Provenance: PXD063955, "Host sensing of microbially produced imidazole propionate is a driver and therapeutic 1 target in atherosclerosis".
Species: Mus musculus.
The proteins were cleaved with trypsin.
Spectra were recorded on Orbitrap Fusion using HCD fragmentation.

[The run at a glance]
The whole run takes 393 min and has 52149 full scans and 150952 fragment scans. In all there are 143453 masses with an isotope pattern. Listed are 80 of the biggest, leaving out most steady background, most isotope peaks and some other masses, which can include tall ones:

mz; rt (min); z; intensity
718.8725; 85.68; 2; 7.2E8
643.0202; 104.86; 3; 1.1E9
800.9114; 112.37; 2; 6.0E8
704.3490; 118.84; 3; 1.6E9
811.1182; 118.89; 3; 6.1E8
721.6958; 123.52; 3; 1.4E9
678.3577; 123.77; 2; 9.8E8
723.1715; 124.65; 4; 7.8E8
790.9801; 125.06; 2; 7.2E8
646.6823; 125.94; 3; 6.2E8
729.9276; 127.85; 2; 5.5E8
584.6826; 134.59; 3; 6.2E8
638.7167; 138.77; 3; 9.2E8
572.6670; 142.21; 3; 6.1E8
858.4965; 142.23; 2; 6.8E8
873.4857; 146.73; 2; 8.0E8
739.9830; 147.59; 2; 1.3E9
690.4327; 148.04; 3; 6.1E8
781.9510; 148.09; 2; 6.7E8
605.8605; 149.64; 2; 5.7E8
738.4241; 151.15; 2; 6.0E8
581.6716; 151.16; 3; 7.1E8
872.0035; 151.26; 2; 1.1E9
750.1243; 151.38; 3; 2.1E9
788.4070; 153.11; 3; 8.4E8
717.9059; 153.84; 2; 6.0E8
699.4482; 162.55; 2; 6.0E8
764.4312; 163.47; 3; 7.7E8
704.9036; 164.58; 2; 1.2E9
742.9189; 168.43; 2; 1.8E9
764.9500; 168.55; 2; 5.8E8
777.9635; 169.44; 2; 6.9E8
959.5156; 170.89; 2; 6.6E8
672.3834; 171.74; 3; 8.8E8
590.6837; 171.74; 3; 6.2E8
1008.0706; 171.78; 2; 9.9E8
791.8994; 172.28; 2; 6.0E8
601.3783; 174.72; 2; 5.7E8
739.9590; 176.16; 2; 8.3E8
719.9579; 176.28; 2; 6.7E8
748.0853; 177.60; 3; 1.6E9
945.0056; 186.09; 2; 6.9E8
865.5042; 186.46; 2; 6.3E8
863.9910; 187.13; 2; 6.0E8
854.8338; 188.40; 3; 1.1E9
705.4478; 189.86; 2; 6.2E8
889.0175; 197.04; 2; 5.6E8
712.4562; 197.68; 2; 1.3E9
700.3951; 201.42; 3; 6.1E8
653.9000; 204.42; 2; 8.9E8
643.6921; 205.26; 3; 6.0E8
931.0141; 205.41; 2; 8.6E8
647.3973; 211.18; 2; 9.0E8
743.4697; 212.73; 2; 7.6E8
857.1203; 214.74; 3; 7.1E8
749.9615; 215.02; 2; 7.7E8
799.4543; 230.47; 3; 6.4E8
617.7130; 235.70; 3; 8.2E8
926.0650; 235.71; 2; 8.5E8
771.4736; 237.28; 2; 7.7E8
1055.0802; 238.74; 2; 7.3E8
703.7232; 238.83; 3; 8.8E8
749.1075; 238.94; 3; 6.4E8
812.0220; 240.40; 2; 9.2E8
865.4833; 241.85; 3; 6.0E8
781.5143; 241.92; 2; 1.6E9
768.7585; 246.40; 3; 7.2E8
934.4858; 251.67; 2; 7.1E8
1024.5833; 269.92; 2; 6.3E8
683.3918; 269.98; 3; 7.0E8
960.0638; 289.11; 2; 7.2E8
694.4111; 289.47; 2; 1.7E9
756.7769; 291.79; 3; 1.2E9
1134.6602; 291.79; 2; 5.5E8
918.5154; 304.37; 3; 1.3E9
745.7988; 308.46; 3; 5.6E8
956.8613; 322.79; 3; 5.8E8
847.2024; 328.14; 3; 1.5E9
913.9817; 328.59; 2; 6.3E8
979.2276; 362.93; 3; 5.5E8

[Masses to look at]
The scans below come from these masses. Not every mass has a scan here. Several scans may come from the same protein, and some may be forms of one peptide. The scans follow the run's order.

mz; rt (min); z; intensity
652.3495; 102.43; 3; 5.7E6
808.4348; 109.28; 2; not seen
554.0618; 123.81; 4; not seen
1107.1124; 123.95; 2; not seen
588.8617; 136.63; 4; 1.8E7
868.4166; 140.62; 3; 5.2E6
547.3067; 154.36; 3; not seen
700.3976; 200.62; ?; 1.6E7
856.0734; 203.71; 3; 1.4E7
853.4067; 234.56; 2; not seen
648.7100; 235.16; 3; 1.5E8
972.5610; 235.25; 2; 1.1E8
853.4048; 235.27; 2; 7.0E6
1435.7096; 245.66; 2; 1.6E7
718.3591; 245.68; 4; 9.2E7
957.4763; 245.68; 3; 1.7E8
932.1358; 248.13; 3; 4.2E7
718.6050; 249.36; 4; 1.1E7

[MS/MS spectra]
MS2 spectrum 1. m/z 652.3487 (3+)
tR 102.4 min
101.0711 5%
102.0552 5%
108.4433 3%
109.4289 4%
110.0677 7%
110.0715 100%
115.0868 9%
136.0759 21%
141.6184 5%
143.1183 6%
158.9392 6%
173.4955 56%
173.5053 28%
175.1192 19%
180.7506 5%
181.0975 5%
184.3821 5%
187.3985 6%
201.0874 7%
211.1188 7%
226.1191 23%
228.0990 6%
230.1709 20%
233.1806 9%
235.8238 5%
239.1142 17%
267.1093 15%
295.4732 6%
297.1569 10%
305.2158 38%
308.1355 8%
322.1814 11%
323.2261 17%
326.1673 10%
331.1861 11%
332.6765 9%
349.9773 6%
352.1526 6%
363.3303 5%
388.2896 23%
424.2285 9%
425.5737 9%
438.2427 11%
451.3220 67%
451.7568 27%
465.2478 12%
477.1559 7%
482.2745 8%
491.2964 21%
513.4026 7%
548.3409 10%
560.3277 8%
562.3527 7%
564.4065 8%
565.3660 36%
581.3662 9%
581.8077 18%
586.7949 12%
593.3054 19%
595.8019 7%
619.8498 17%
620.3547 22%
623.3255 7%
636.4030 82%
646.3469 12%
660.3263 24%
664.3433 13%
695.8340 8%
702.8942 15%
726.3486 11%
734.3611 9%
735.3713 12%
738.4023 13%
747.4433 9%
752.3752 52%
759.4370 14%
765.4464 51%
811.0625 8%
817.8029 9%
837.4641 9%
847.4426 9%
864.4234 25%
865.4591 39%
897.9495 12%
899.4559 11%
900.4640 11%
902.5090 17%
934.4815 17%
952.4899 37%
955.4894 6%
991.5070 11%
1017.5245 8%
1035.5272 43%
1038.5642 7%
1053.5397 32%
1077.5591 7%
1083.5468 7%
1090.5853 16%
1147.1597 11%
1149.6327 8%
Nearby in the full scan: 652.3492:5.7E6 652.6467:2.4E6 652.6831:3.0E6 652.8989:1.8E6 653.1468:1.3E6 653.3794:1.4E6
Peak labels: [(102.0552, "imm. E"), (110.0715, "imm. H"), (201.0874, "int. EA"), (211.1188, "int. TH-CO"), (239.1142, "int. TH"), (267.1093, "int. HE"), (305.2158, "whole tag"), (451.3220, "y(1)"), (451.7568, "y(5)++"), (491.2964, "b(1)"), (548.3409, "y(2)-NH3"), (565.3660, "y(2)"), (586.7949, "b(7)-H2O++"), (595.8019, "b(7)++"), (636.4030, "y(3)"), (646.3469, "parent-H2O+++"), (660.3263, "b(8)++"), (734.3611, "b(3)-H2O"), (752.3752, "b(3)"), (765.4464, "y(4)"), (837.4641, "a(4)"), (847.4426, "b(4)-H2O"), (865.4591, "b(4)"), (902.5090, "y(5)"), (934.4815, "b(5)-H2O"), (952.4899, "b(5)"), (1035.5272, "b(6)-H2O"), (1053.5397, "b(6)"), (1090.5853, "y(7)")]
Top hit: [+304.2071]-WC[+57.0215]TISTHEANK[+304.2071] 99%
Source protein: Serotransferrin (TF, Q29443, Bos taurus), a common contaminant

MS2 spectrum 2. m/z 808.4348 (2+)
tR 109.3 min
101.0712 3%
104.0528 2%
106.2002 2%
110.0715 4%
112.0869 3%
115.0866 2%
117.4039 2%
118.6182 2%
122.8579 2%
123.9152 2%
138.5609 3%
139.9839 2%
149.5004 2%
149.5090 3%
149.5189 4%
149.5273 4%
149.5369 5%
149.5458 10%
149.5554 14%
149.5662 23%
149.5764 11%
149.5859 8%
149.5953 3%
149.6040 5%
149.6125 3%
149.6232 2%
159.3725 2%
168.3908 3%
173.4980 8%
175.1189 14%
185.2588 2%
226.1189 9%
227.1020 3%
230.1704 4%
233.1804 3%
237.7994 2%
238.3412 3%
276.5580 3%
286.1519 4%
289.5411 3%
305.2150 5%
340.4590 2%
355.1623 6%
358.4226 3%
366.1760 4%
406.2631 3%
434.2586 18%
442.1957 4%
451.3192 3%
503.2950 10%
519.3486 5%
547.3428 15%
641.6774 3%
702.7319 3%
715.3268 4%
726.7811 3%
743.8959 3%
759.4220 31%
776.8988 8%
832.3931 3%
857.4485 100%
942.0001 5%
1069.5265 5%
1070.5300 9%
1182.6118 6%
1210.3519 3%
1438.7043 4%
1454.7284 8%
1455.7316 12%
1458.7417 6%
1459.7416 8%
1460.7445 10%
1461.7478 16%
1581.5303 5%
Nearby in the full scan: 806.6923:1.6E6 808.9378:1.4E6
Peak labels: [(101.0712, "imm. Q"), (112.0869, "imm. R-NH3"), (175.1189, "y(1)"), (226.1189, "int. PQ"), (286.1519, "y(2)-NH3"), (305.2150, "whole tag"), (355.1623, "int. PQE"), (406.2631, "a(1)"), (434.2586, "b(1)"), (442.1957, "int. PQES"), (503.2950, "y(4)"), (519.3486, "a(2)"), (547.3428, "b(2)"), (759.4220, "b(4)"), (857.4485, "y(7)"), (1069.5265, "y(9)"), (1182.6118, "y(10)")]
Top hit: [+304.2071]-ELPDPQESIQR 99%
Source protein: Serotransferrin (TF, Q29443, Bos taurus), a common contaminant

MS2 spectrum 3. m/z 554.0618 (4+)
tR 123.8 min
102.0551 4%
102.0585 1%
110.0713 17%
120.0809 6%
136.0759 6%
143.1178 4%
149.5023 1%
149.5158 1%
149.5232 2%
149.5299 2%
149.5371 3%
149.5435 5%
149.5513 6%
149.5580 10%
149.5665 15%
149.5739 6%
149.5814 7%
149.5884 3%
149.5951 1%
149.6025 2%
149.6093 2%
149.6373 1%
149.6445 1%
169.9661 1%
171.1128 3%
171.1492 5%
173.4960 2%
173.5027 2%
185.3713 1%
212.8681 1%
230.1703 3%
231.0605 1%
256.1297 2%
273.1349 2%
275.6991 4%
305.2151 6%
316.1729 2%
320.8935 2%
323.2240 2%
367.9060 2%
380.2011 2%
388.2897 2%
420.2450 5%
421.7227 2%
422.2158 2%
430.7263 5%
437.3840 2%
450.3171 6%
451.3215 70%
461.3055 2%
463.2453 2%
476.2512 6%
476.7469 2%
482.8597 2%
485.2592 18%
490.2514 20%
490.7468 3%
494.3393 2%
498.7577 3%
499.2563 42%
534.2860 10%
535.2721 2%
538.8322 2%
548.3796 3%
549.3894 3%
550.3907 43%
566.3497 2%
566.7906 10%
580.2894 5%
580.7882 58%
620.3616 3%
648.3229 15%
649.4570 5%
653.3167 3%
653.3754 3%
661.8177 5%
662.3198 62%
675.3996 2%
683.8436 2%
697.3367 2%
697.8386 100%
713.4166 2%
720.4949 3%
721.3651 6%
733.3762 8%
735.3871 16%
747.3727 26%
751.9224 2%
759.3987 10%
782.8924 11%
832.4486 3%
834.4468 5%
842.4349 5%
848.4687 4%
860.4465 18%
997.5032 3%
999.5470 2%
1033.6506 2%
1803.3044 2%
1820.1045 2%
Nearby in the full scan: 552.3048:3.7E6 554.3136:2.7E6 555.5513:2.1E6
Peak labels: [(110.0713, "imm. H"), (136.0759, "imm. Y"), (143.1178, "int. AV-CO"), (171.1128, "int. AV"), (275.6991, "y(2)++"), (305.2151, "whole tag"), (420.2450, "b(1)"), (451.3215, "y(1)"), (490.2514, "b(6)-H2O++"), (490.7468, "b(6)-NH3++"), (499.2563, "b(6)++"), (534.2860, "b(2)"), (550.3907, "y(2)"), (580.7882, "b(7)++"), (649.4570, "y(3)"), (653.3167, "b(8)-H2O++"), (662.3198, "b(8)++"), (697.8386, "b(9)++"), (720.4949, "y(4)"), (747.3727, "b(10)++"), (759.3987, "b(4)"), (782.8924, "b(11)++"), (832.4486, "a(5)"), (842.4349, "b(5)-H2O"), (860.4465, "b(5)"), (997.5032, "b(6)")]
Top hit: [+304.2071]-DNPQTHYYAVAVVK[+304.2071] 99%
Source protein: Serotransferrin (TF, Q29443, Bos taurus), a common contaminant

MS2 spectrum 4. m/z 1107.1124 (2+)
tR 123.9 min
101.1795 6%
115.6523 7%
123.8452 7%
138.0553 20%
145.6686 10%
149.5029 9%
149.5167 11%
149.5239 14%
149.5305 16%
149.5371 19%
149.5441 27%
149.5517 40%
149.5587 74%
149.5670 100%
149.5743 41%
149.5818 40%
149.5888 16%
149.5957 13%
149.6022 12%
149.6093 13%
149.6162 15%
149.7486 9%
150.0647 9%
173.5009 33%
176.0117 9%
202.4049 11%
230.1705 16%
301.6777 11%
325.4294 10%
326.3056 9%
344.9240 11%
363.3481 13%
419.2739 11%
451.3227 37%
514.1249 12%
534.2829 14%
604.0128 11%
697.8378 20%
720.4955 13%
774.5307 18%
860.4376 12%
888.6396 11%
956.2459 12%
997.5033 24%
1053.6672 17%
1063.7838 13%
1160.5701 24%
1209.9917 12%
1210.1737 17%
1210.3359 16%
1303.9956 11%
Same neutral mass as scan 3, in a different charge state and at about the same time. Recurring here: scan 3's b(2), b(5), b(6), b(9)++, y(1) and y(4).
Peak labels: [(451.3227, "y(1)"), (534.2829, "b(2)"), (697.8378, "b(9)++"), (720.4955, "y(4)"), (860.4376, "b(5)"), (997.5033, "b(6)"), (1053.6672, "y(7)"), (1160.5701, "b(7)")]
Top hit: [+304.2071]-DNPQTHYYAVAVVK[+304.2071] 99%
Source protein: Serotransferrin (TF, Q29443, Bos taurus), a common contaminant

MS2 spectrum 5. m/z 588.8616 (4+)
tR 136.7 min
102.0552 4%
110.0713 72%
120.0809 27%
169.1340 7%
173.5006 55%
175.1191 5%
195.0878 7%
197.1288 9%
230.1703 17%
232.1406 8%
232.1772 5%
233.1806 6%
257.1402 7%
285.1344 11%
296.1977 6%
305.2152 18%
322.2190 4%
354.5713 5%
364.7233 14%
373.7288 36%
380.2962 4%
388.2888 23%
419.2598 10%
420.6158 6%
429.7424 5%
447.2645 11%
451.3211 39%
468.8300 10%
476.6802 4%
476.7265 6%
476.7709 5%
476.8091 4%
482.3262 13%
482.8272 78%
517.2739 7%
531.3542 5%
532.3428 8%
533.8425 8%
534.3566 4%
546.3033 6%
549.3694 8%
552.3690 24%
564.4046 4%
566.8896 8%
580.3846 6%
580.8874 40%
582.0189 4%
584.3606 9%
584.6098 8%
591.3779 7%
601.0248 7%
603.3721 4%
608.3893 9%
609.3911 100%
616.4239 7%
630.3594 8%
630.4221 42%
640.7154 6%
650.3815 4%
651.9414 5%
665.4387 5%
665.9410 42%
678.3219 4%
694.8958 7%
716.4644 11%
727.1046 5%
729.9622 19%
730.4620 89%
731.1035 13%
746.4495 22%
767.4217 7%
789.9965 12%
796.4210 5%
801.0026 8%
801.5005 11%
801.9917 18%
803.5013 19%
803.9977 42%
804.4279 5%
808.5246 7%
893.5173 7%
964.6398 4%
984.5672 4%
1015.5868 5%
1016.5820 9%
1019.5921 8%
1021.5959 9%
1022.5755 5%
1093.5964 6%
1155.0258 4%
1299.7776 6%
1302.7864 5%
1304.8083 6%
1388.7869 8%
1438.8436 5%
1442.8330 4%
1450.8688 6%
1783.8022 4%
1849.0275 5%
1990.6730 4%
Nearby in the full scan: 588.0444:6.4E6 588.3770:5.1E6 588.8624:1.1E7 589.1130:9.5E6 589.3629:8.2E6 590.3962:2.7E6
Peak labels: [(102.0552, "imm. E"), (110.0713, "imm. H"), (120.0809, "imm. F"), (169.1340, "int. PV-CO"), (195.0878, "int. HG"), (197.1288, "int. PV"), (257.1402, "int. FH-CO"), (285.1344, "int. FH"), (296.1977, "y(3)-H2O++"), (305.2152, "whole tag"), (364.7233, "y(4)-H2O++"), (373.7288, "y(4)++"), (419.2598, "b(1)"), (447.2645, "y(5)++"), (451.3211, "y(1)"), (482.8272, "b(3)++"), (531.3542, "b(4)++"), (532.3428, "b(2)"), (534.3566, "y(2)-H2O"), (552.3690, "y(2)"), (580.8874, "b(5)++"), (582.0189, "b(10)+++"), (584.3606, "parent-H2O++++"), (584.6098, "parent-NH3++++"), (591.3779, "y(3)-H2O"), (601.0248, "b(11)+++"), (609.3911, "y(3)"), (630.4221, "b(6)++"), (665.9410, "b(7)++"), (694.8958, "y(10)++"), (730.4620, "b(8)++"), (746.4495, "y(4)"), (803.9977, "b(9)++"), (893.5173, "y(5)"), (964.6398, "b(3)"), (1093.5964, "y(7)"), (1388.7869, "y(10)")]
Top hit: [+304.2071]-NLK[+304.2071]PVVAEFHGTK[+304.2071] 99%
Source protein: Serotransferrin (TF, Q29443, Bos taurus), a common contaminant

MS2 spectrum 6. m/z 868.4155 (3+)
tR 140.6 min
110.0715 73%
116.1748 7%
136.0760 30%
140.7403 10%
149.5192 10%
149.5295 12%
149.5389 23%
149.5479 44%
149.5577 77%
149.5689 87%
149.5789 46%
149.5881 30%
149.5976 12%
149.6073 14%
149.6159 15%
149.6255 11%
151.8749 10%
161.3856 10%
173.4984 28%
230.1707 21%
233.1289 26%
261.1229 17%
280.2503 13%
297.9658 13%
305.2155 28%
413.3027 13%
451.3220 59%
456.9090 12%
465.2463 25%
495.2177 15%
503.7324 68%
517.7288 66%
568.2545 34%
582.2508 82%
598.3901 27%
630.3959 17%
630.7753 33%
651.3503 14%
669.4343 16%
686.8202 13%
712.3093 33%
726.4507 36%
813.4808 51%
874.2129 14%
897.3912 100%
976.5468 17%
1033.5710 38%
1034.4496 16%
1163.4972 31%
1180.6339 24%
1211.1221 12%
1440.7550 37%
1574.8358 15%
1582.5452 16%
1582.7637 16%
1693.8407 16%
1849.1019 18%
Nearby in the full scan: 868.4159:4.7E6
Peak labels: [(110.0715, "imm. H"), (136.0760, "imm. Y"), (233.1289, "int. PY-CO"), (261.1229, "int. PY"), (305.2155, "whole tag"), (451.3220, "y(1)"), (465.2463, "b(1)"), (517.7288, "b(6)++"), (582.2508, "b(7)++"), (598.3901, "y(2)"), (630.7753, "b(8)++"), (669.4343, "y(3)"), (712.3093, "b(9)++"), (726.4507, "y(4)"), (813.4808, "y(5)"), (897.3912, "b(5)"), (976.5468, "y(6)"), (1033.5710, "y(7)"), (1034.4496, "b(6)"), (1163.4972, "b(7)"), (1180.6339, "y(8)"), (1440.7550, "y(10)")]
Top hit: [+304.2071]-C[+57.0215]AC[+57.0215]SNHEPYFGYSGAFK[+304.2071] 99%
Source protein: Serotransferrin (TF, Q29443, Bos taurus), a common contaminant

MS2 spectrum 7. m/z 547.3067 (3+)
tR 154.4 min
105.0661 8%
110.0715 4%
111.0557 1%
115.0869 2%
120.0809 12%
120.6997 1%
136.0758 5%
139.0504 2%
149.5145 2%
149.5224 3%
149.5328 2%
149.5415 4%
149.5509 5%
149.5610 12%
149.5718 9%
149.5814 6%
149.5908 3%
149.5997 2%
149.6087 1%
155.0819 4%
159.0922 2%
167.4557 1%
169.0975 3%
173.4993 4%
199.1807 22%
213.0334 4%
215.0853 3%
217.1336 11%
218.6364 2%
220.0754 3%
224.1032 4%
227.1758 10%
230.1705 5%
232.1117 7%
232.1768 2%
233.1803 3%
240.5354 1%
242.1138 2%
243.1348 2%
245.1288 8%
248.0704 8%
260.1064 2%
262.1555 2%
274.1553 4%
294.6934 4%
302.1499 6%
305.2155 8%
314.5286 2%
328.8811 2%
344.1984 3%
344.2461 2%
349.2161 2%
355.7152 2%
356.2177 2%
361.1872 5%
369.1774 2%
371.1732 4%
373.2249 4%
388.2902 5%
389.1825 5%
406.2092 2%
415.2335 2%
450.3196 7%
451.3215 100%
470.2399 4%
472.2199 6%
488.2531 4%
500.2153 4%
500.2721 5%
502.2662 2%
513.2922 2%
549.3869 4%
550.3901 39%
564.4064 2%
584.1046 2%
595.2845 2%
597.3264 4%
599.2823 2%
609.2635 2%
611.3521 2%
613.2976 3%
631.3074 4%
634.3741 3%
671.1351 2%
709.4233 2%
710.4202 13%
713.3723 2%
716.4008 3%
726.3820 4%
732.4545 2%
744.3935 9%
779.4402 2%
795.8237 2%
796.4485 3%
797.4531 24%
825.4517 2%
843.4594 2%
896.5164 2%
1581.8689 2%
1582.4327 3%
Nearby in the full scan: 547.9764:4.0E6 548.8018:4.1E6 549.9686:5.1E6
Peak labels: [(120.0809, "imm. F"), (155.0819, "int. GP"), (199.1807, "a(2)"), (217.1336, "int. PF-CO"), (220.0754, "int. SC[+57.0215]-CO"), (224.1032, "int. SGP-H2O"), (227.1758, "b(2)"), (232.1117, "int. C[+57.0215]V-CO"), (242.1138, "int. SGP"), (243.1348, "int. LE"), (245.1288, "int. PF"), (248.0704, "int. SC[+57.0215]"), (260.1064, "int. C[+57.0215]V"), (302.1499, "int. GPF"), (305.2155, "whole tag"), (344.1984, "int. PFV"), (355.7152, "y(3)++"), (356.2177, "b(3)"), (389.1825, "int. SGPF"), (451.3215, "y(1)"), (500.2721, "b(5)"), (513.2922, "y(6)-H2O++"), (550.3901, "y(2)"), (597.3264, "b(6)"), (710.4202, "y(3)"), (716.4008, "a(7)"), (726.3820, "b(7)-H2O"), (744.3935, "b(7)"), (779.4402, "y(4)-H2O"), (797.4531, "y(4)"), (825.4517, "b(8)-H2O"), (843.4594, "b(8)"), (896.5164, "y(5)")]
Top hit: ILESGPFVSC[+57.0215]VK[+304.2071] 99%
Source protein: Serotransferrin (TF, Q29443, Bos taurus), a common contaminant

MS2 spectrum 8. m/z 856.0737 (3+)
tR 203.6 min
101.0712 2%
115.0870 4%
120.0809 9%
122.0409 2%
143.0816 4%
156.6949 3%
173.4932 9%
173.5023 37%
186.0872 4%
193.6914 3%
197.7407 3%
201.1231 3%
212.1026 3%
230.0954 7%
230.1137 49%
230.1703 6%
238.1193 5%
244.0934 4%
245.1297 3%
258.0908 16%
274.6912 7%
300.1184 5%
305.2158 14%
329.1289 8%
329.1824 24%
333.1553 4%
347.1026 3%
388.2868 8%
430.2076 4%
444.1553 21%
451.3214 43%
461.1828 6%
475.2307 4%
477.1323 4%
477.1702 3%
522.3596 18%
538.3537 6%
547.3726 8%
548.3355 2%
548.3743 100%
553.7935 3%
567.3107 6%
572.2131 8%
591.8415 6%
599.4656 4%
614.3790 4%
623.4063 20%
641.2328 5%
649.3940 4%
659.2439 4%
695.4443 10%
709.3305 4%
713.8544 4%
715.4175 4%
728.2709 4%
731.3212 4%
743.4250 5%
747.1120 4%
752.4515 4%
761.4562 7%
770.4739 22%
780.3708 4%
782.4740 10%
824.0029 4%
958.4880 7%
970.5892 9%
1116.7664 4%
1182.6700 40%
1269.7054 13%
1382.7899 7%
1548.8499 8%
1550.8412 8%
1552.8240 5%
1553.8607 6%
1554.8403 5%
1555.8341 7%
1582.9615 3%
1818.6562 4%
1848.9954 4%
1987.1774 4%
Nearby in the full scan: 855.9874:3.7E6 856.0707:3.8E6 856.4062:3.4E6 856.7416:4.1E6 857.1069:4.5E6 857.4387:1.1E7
Peak labels: [(101.0712, "imm. Q"), (115.0870, "a(2)"), (120.0809, "imm. F"), (143.0816, "b(2)"), (274.6912, "y(2)++"), (305.2158, "whole tag"), (329.1289, "int. PC[+57.0215]A"), (333.1553, "int. ANF"), (347.1026, "int. C[+57.0215]AD"), (444.1553, "int. PC[+57.0215]AD"), (451.3214, "y(1)"), (475.2307, "b(5)"), (548.3743, "y(2)"), (572.2131, "int. PC[+57.0215]ADQ"), (659.2439, "int. PC[+57.0215]ADQS"), (695.4443, "y(3)"), (709.3305, "b(7)"), (780.3708, "b(8)"), (782.4740, "y(4)")]
Top hit: AAANFFSASC[+57.0215]VPC[+57.0215]ADQSSFPK[+304.2071] 90%
Source protein: Serotransferrin (TF, Q29443, Bos taurus), a common contaminant

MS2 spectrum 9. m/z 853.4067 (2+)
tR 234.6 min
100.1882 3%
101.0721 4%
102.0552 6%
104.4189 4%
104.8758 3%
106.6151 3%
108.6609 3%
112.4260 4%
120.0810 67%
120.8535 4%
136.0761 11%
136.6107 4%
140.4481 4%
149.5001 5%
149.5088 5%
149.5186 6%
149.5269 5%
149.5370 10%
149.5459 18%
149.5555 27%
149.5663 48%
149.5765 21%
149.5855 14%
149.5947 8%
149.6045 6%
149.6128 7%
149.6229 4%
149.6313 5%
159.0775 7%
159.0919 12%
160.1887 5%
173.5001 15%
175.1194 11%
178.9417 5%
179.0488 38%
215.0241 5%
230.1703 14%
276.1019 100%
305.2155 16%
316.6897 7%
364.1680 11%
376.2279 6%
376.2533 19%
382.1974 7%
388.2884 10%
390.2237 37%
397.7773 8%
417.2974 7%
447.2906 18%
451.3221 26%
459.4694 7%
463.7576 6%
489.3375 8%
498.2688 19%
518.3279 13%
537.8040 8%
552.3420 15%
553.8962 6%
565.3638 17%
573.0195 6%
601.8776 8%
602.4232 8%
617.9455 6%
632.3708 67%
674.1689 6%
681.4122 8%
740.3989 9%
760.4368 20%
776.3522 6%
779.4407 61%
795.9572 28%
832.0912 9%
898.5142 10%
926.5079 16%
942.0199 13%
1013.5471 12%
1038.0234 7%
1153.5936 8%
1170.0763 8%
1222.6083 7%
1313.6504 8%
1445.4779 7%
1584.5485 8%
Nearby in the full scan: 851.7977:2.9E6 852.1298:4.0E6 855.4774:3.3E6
Peak labels: [(120.0810, "imm. F"), (179.0488, "y(1)"), (276.1019, "y(2)"), (305.2155, "whole tag"), (376.2533, "b(1)"), (447.2906, "b(2)"), (518.3279, "b(3)"), (632.3708, "b(4)"), (779.4407, "b(5)"), (898.5142, "a(6)"), (926.5079, "b(6)"), (1013.5471, "b(7)"), (1153.5936, "b(9)-H2O")]
Top hit: [+304.2071]-AAANFFSASC[+57.0215]VPC[+57.0215] 99%
Source protein: Serotransferrin (TF, Q29443, Bos taurus), a common contaminant

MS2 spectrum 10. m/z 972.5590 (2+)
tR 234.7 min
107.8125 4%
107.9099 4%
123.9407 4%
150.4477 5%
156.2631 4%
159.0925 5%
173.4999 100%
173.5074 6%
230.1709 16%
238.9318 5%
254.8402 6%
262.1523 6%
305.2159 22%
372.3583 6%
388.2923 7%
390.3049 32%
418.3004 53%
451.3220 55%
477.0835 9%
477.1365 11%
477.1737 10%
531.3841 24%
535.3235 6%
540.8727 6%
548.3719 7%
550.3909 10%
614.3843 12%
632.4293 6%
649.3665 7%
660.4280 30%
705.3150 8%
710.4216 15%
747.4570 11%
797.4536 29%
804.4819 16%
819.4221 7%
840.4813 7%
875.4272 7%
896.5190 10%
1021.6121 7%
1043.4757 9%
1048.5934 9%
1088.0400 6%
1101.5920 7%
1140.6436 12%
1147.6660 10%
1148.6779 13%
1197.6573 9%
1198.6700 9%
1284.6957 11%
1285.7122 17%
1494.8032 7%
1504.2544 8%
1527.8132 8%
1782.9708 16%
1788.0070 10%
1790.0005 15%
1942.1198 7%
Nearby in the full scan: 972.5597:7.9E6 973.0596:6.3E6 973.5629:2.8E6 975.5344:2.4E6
Compared with scan 7, the neutral mass is about 304.21 Da heavier. Shared peaks include scan 7's y(1), y(2), y(3), y(4) and y(5). Shifted by that mass: that scan's b(2) to 531.3841, b(3) to 660.4280, b(5) to 804.4819, b(7) to 1048.5934, b(8) to 1147.6660.
Peak labels: [(305.2159, "whole tag"), (390.3049, "a(1)"), (418.3004, "b(1)"), (451.3220, "y(1)"), (531.3841, "b(2)"), (550.3909, "y(2)"), (632.4293, "a(3)"), (660.4280, "b(3)"), (710.4216, "y(3)"), (747.4570, "b(4)"), (797.4536, "y(4)"), (804.4819, "b(5)"), (896.5190, "y(5)"), (1048.5934, "b(7)"), (1140.6436, "y(7)"), (1147.6660, "b(8)"), (1148.6779, "b(8) M+1"), (1197.6573, "y(8)"), (1198.6700, "y(8) M+1"), (1284.6957, "y(9)")]
Top hit: [+304.2071]-ILESGPFVSC[+57.0215]VK[+304.2071] 99%
Source protein: Serotransferrin (TF, Q29443, Bos taurus), a common contaminant

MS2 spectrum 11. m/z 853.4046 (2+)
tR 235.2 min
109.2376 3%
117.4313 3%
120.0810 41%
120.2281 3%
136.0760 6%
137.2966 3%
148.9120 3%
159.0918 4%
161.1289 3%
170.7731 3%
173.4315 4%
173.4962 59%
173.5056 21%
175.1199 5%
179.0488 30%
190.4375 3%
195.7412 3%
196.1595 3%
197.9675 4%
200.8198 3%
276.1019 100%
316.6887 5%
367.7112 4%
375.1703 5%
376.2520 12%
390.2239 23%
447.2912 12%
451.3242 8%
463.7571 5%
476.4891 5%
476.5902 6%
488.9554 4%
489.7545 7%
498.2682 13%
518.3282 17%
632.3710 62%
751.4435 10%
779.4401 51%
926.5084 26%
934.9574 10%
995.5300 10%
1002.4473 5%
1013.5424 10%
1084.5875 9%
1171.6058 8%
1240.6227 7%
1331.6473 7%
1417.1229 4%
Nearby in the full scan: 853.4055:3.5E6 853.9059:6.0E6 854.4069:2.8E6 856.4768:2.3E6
Same precursor as scan 9. Recurring here: scan 9's b(2), b(3), b(4), b(5), b(6), b(7), y(1) and y(2).
Peak labels: [(120.0810, "imm. F"), (179.0488, "y(1)"), (276.1019, "y(2)"), (375.1703, "y(3)"), (376.2520, "b(1)"), (447.2912, "b(2)"), (518.3282, "b(3)"), (632.3710, "b(4)"), (751.4435, "a(5)"), (779.4401, "b(5)"), (926.5084, "b(6)"), (995.5300, "b(7)-H2O"), (1013.5424, "b(7)"), (1084.5875, "b(8)"), (1171.6058, "b(9)"), (1331.6473, "b(10)")]
Top hit: [+304.2071]-AAANFFSASC[+57.0215]VPC[+57.0215] 99%
Source protein: Serotransferrin (TF, Q29443, Bos taurus), a common contaminant

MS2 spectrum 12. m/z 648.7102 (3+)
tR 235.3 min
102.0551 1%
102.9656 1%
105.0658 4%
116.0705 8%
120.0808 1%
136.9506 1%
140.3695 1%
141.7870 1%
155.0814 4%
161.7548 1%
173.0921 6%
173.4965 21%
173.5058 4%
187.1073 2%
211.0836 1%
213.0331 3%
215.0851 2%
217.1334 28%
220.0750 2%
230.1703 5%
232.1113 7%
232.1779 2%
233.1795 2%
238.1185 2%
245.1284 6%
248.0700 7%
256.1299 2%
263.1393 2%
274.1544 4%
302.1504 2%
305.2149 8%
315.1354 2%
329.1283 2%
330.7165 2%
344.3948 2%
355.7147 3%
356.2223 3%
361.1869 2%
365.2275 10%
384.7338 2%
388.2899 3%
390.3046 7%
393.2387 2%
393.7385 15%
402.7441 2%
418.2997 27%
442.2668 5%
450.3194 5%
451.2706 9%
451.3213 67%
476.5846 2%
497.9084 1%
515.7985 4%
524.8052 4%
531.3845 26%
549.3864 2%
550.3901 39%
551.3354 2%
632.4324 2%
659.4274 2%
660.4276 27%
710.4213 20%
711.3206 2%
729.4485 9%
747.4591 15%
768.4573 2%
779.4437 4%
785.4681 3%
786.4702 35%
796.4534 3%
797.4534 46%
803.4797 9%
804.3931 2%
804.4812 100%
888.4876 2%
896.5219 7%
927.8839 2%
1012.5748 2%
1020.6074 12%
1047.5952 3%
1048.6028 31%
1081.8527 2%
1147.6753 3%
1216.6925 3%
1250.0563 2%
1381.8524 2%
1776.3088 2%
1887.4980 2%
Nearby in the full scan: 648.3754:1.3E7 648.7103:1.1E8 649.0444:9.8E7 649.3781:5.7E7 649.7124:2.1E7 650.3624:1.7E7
Same neutral mass as scan 10, at another charge. Shared peaks include scan 10's b(5), b(7), b(8), y(1), y(2), y(3), y(4) and y(5).
Peak labels: [(102.0551, "imm. E"), (120.0808, "imm. F"), (155.0814, "int. GP"), (187.1073, "int. VS"), (217.1334, "int. PF-CO"), (220.0750, "int. SC[+57.0215]-CO"), (245.1284, "int. PF"), (248.0700, "int. SC[+57.0215]"), (302.1504, "int. GPF"), (305.2149, "whole tag"), (355.7147, "y(3)++"), (390.3046, "a(1)"), (418.2997, "b(1)"), (451.3213, "y(1)"), (531.3845, "b(2)"), (550.3901, "y(2)"), (632.4324, "a(3)"), (660.4276, "b(3)"), (710.4213, "y(3)"), (729.4485, "b(4)-H2O"), (747.4591, "b(4)"), (779.4437, "y(4)-H2O"), (786.4702, "b(5)-H2O"), (797.4534, "y(4)"), (804.4812, "b(5)"), (896.5219, "y(5)"), (1020.6074, "a(7)"), (1048.6028, "b(7)"), (1147.6753, "b(8)"), (1216.6925, "b(9)-H2O")]
Top hit: [+304.2071]-ILESGPFVSC[+57.0215]VK[+304.2071] 99%
Source protein: Serotransferrin (TF, Q29443, Bos taurus), a common contaminant

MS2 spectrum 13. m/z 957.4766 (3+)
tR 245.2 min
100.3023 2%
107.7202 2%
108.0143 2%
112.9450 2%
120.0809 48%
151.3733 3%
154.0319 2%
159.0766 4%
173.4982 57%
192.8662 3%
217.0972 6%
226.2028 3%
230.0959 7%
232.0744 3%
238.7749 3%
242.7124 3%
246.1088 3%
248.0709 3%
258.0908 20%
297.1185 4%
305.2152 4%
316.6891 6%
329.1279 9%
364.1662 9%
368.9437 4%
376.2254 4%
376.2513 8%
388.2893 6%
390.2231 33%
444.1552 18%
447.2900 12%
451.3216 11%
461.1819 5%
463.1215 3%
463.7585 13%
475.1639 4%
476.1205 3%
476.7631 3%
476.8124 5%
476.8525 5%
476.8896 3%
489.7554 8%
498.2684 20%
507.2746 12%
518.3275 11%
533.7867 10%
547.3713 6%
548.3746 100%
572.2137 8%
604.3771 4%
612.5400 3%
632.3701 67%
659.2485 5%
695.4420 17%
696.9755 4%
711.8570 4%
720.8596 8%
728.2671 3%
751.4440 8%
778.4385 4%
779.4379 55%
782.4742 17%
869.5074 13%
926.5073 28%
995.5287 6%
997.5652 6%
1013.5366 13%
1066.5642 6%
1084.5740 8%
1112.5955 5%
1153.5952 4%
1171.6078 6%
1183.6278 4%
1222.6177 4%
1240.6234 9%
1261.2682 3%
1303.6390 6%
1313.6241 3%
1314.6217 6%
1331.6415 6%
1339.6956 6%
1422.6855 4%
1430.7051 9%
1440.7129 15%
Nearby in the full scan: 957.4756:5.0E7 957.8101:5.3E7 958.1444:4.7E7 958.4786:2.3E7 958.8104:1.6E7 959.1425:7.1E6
Compared with scan 8, the neutral mass is about 304.21 Da heavier. The peaks in common include that scan's y(1), y(2), y(3) and y(4). Moved by the same mass: scan 8's b(2) to 447.2900, b(5) to 779.4379, b(7) to 1013.5366, b(8) to 1084.5740.
Peak labels: [(120.0809, "imm. F"), (159.0766, "int. SA"), (230.0959, "int. PC[+57.0215]-CO"), (232.0744, "int. C[+57.0215]A"), (246.1088, "int. SAS"), (248.0709, "int. SC[+57.0215]"), (258.0908, "int. PC[+57.0215]"), (305.2152, "whole tag"), (329.1279, "int. PC[+57.0215]A"), (376.2513, "b(1)"), (444.1552, "int. PC[+57.0215]AD"), (447.2900, "b(2)"), (451.3216, "y(1)"), (475.1639, "int. C[+57.0215]ADQ"), (518.3275, "b(3)"), (548.3746, "y(2)"), (572.2137, "int. PC[+57.0215]ADQ"), (604.3771, "a(4)"), (632.3701, "b(4)"), (659.2485, "int. PC[+57.0215]ADQS"), (695.4420, "y(3)"), (711.8570, "y(10)-H2O++"), (720.8596, "y(10)++"), (751.4440, "a(5)"), (779.4379, "b(5)"), (782.4742, "y(4)"), (869.5074, "y(5)"), (926.5073, "b(6)"), (995.5287, "b(7)-H2O"), (997.5652, "y(6)"), (1013.5366, "b(7)"), (1066.5642, "b(8)-H2O"), (1084.5740, "b(8)"), (1112.5955, "y(7)"), (1153.5952, "b(9)-H2O"), (1171.6078, "b(9)"), (1183.6278, "y(8)"), (1303.6390, "a(10)"), (1313.6241, "b(10)-H2O"), (1314.6217, "b(10)-NH3"), (1331.6415, "b(10)"), (1430.7051, "b(11)"), (1440.7129, "y(10)")]
Top hit: [+304.2071]-AAANFFSASC[+57.0215]VPC[+57.0215]ADQSSFPK[+304.2071] 99%
Source protein: Serotransferrin (TF, Q29443, Bos taurus), a common contaminant

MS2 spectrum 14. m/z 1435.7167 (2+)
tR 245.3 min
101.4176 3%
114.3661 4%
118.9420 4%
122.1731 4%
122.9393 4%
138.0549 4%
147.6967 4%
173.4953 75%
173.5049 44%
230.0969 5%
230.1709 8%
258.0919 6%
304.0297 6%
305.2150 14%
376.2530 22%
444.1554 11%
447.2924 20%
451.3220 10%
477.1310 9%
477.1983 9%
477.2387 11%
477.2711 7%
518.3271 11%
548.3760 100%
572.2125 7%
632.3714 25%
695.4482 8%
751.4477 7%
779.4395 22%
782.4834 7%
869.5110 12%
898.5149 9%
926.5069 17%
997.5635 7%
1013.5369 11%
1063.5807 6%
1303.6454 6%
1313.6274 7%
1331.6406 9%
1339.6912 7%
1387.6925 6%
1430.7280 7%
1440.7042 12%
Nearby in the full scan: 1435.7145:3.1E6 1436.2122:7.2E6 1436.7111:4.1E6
The same neutral mass as scan 13, in a different charge state and at about the same time. Recurring here: that scan's b(11), y(1), y(2), y(3), y(4), y(5), y(6) and y(10).
Peak labels: [(230.0969, "int. PC[+57.0215]-CO"), (258.0919, "int. PC[+57.0215]"), (305.2150, "whole tag"), (376.2530, "b(1)"), (444.1554, "int. PC[+57.0215]AD"), (447.2924, "b(2)"), (451.3220, "y(1)"), (518.3271, "b(3)"), (548.3760, "y(2)"), (572.2125, "int. PC[+57.0215]ADQ"), (632.3714, "b(4)"), (695.4482, "y(3)"), (751.4477, "a(5)"), (779.4395, "b(5)"), (782.4834, "y(4)"), (869.5110, "y(5)"), (898.5149, "a(6)"), (926.5069, "b(6)"), (997.5635, "y(6)"), (1013.5369, "b(7)"), (1303.6454, "a(10)"), (1313.6274, "b(10)-H2O"), (1331.6406, "b(10)"), (1430.7280, "b(11)"), (1440.7042, "y(10)")]
Top hit: [+304.2071]-AAANFFSASC[+57.0215]VPC[+57.0215]ADQSSFPK[+304.2071] 99%
Source protein: Serotransferrin (TF, Q29443, Bos taurus), a common contaminant

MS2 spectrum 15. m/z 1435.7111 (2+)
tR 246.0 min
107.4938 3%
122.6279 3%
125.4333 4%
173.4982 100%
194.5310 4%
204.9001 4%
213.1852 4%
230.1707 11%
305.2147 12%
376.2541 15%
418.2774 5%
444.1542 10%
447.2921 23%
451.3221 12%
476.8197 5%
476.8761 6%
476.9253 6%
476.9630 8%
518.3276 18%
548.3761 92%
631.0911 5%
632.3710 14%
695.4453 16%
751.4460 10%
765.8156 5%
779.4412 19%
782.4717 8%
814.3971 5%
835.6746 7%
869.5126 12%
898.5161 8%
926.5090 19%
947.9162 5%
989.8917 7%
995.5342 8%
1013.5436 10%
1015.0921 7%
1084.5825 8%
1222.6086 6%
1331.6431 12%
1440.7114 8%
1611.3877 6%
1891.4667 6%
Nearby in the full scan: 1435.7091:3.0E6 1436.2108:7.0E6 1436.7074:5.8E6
Same neutral mass as scan 13, at another charge. The peaks in common include scan 13's b(8), b(10), y(1), y(2), y(3), y(4), y(5) and y(10).
Peak labels: [(305.2147, "whole tag"), (376.2541, "b(1)"), (444.1542, "int. PC[+57.0215]AD"), (447.2921, "b(2)"), (451.3221, "y(1)"), (518.3276, "b(3)"), (548.3761, "y(2)"), (632.3710, "b(4)"), (695.4453, "y(3)"), (751.4460, "a(5)"), (779.4412, "b(5)"), (782.4717, "y(4)"), (869.5126, "y(5)"), (898.5161, "a(6)"), (926.5090, "b(6)"), (995.5342, "b(7)-H2O"), (1013.5436, "b(7)"), (1084.5825, "b(8)"), (1331.6431, "b(10)"), (1440.7114, "y(10)")]
Top hit: [+304.2071]-AAANFFSASC[+57.0215]VPC[+57.0215]ADQSSFPK[+304.2071] 99%
Source protein: Serotransferrin (TF, Q29443, Bos taurus), a common contaminant

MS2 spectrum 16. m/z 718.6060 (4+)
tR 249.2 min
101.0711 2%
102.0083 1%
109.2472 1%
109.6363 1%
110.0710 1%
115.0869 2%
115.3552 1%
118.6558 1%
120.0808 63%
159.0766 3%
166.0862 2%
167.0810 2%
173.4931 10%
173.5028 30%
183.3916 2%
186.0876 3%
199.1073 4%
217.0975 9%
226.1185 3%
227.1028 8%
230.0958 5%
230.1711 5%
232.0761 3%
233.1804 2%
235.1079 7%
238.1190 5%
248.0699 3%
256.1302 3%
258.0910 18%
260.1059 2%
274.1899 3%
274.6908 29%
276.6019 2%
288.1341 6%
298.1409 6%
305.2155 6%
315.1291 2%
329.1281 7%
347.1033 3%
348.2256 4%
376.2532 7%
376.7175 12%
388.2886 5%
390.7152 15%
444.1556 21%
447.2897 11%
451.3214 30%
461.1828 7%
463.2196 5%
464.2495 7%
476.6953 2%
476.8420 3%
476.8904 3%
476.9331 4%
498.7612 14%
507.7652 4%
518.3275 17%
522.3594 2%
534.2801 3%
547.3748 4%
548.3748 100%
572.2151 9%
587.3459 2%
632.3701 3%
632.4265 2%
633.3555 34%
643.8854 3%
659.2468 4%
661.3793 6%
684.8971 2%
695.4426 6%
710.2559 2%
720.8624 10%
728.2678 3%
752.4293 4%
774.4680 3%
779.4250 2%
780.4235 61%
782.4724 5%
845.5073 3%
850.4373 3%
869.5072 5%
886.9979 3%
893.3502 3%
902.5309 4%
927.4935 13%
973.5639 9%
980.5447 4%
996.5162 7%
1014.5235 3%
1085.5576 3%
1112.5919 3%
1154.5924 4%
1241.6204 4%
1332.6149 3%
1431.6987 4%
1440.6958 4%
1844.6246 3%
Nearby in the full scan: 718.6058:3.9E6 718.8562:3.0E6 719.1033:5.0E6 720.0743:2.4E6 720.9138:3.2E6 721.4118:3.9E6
Compared with scan 14, the neutral mass is about 0.98 Da heavier. Shared peaks include that scan's b(1), b(2), b(3), y(1), y(2), y(3), y(4) and y(5). Moved by the same mass: scan 14's b(4) to 633.3555, b(5) to 780.4235, b(6) to 927.4935, b(7) to 1014.5235, b(10) to 1332.6149.
Peak labels: [(101.0711, "imm. Q"), (120.0808, "imm. F"), (159.0766, "int. SA"), (217.0975, "int. FS-H2O"), (230.0958, "int. PC[+57.0215]-CO"), (232.0761, "int. C[+57.0215]A"), (235.1079, "int. FS"), (248.0699, "int. SC[+57.0215]"), (258.0910, "int. PC[+57.0215]"), (260.1059, "int. C[+57.0215]V"), (274.6908, "y(2)++"), (305.2155, "whole tag"), (315.1291, "int. ADQ"), (329.1281, "int. PC[+57.0215]A"), (347.1033, "int. C[+57.0215]AD"), (348.2256, "y(3)++"), (376.2532, "b(1)"), (444.1556, "int. PC[+57.0215]AD"), (447.2897, "b(2)"), (451.3214, "y(1)"), (518.3275, "b(3)"), (548.3748, "y(2)"), (572.2151, "int. PC[+57.0215]ADQ"), (633.3555, "b(4)"), (659.2468, "int. PC[+57.0215]ADQS"), (695.4426, "y(3)"), (720.8624, "y(10)++"), (752.4293, "a(5)"), (780.4235, "b(5)"), (782.4724, "y(4)"), (869.5072, "y(5)"), (927.4935, "b(6)"), (980.5447, "y(6)-NH3"), (996.5162, "b(7)-H2O"), (1014.5235, "b(7)"), (1085.5576, "b(8)"), (1112.5919, "y(7)"), (1154.5924, "b(9)-H2O"), (1332.6149, "b(10)"), (1431.6987, "b(11)")]
Top hit: [+304.2071]-AAAN[+0.9840]FFSASC[+57.0215]VPC[+57.0215]ADQSSFPK[+304.2071] 99%
Source protein: Serotransferrin (TF, Q29443, Bos taurus), a common contaminant

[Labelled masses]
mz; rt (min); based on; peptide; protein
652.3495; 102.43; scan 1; [+304.2071]-WC[+57.0215]TISTHEANK[+304.2071]; TF of Bos taurus, a contaminant
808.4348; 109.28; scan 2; [+304.2071]-ELPDPQESIQR; TF of Bos taurus, a contaminant
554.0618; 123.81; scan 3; [+304.2071]-DNPQTHYYAVAVVK[+304.2071]; TF of Bos taurus, a contaminant
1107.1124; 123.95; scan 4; [+304.2071]-DNPQTHYYAVAVVK[+304.2071]; TF of Bos taurus, a contaminant
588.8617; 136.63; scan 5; [+304.2071]-NLK[+304.2071]PVVAEFHGTK[+304.2071]; TF of Bos taurus, a contaminant
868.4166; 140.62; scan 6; [+304.2071]-C[+57.0215]AC[+57.0215]SNHEPYFGYSGAFK[+304.2071]; TF of Bos taurus, a contaminant
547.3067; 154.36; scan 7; ILESGPFVSC[+57.0215]VK[+304.2071]; TF of Bos taurus, a contaminant
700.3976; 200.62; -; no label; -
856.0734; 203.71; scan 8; AAANFFSASC[+57.0215]VPC[+57.0215]ADQSSFPK[+304.2071]; TF of Bos taurus, a contaminant
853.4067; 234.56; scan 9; [+304.2071]-AAANFFSASC[+57.0215]VPC[+57.0215]; TF of Bos taurus, a contaminant
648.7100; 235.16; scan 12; [+304.2071]-ILESGPFVSC[+57.0215]VK[+304.2071]; TF of Bos taurus, a contaminant
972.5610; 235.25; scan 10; [+304.2071]-ILESGPFVSC[+57.0215]VK[+304.2071]; TF of Bos taurus, a contaminant
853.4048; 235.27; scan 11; [+304.2071]-AAANFFSASC[+57.0215]VPC[+57.0215]; TF of Bos taurus, a contaminant
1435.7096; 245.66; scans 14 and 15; [+304.2071]-AAANFFSASC[+57.0215]VPC[+57.0215]ADQSSFPK[+304.2071]; TF of Bos taurus, a contaminant
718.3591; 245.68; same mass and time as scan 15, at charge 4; [+304.2071]-AAANFFSASC[+57.0215]VPC[+57.0215]ADQSSFPK[+304.2071]; TF of Bos taurus, a contaminant
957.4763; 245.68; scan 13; [+304.2071]-AAANFFSASC[+57.0215]VPC[+57.0215]ADQSSFPK[+304.2071]; TF of Bos taurus, a contaminant
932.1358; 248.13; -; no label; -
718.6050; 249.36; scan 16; [+304.2071]-AAAN[+0.9840]FFSASC[+57.0215]VPC[+57.0215]ADQSSFPK[+304.2071]; TF of Bos taurus, a contaminant

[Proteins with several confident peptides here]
- Scans 1, 2, 3, 4, 5, 6, 7, 8, 9, 10, 11, 12, 13, 14, 15 and 16: 8 peptides of Serotransferrin (TF, Q29443, Bos taurus), a common contaminant. These scans cover residues 27-37, 48-59, 94-120, 156-187 and 200-216 of its 704 residues.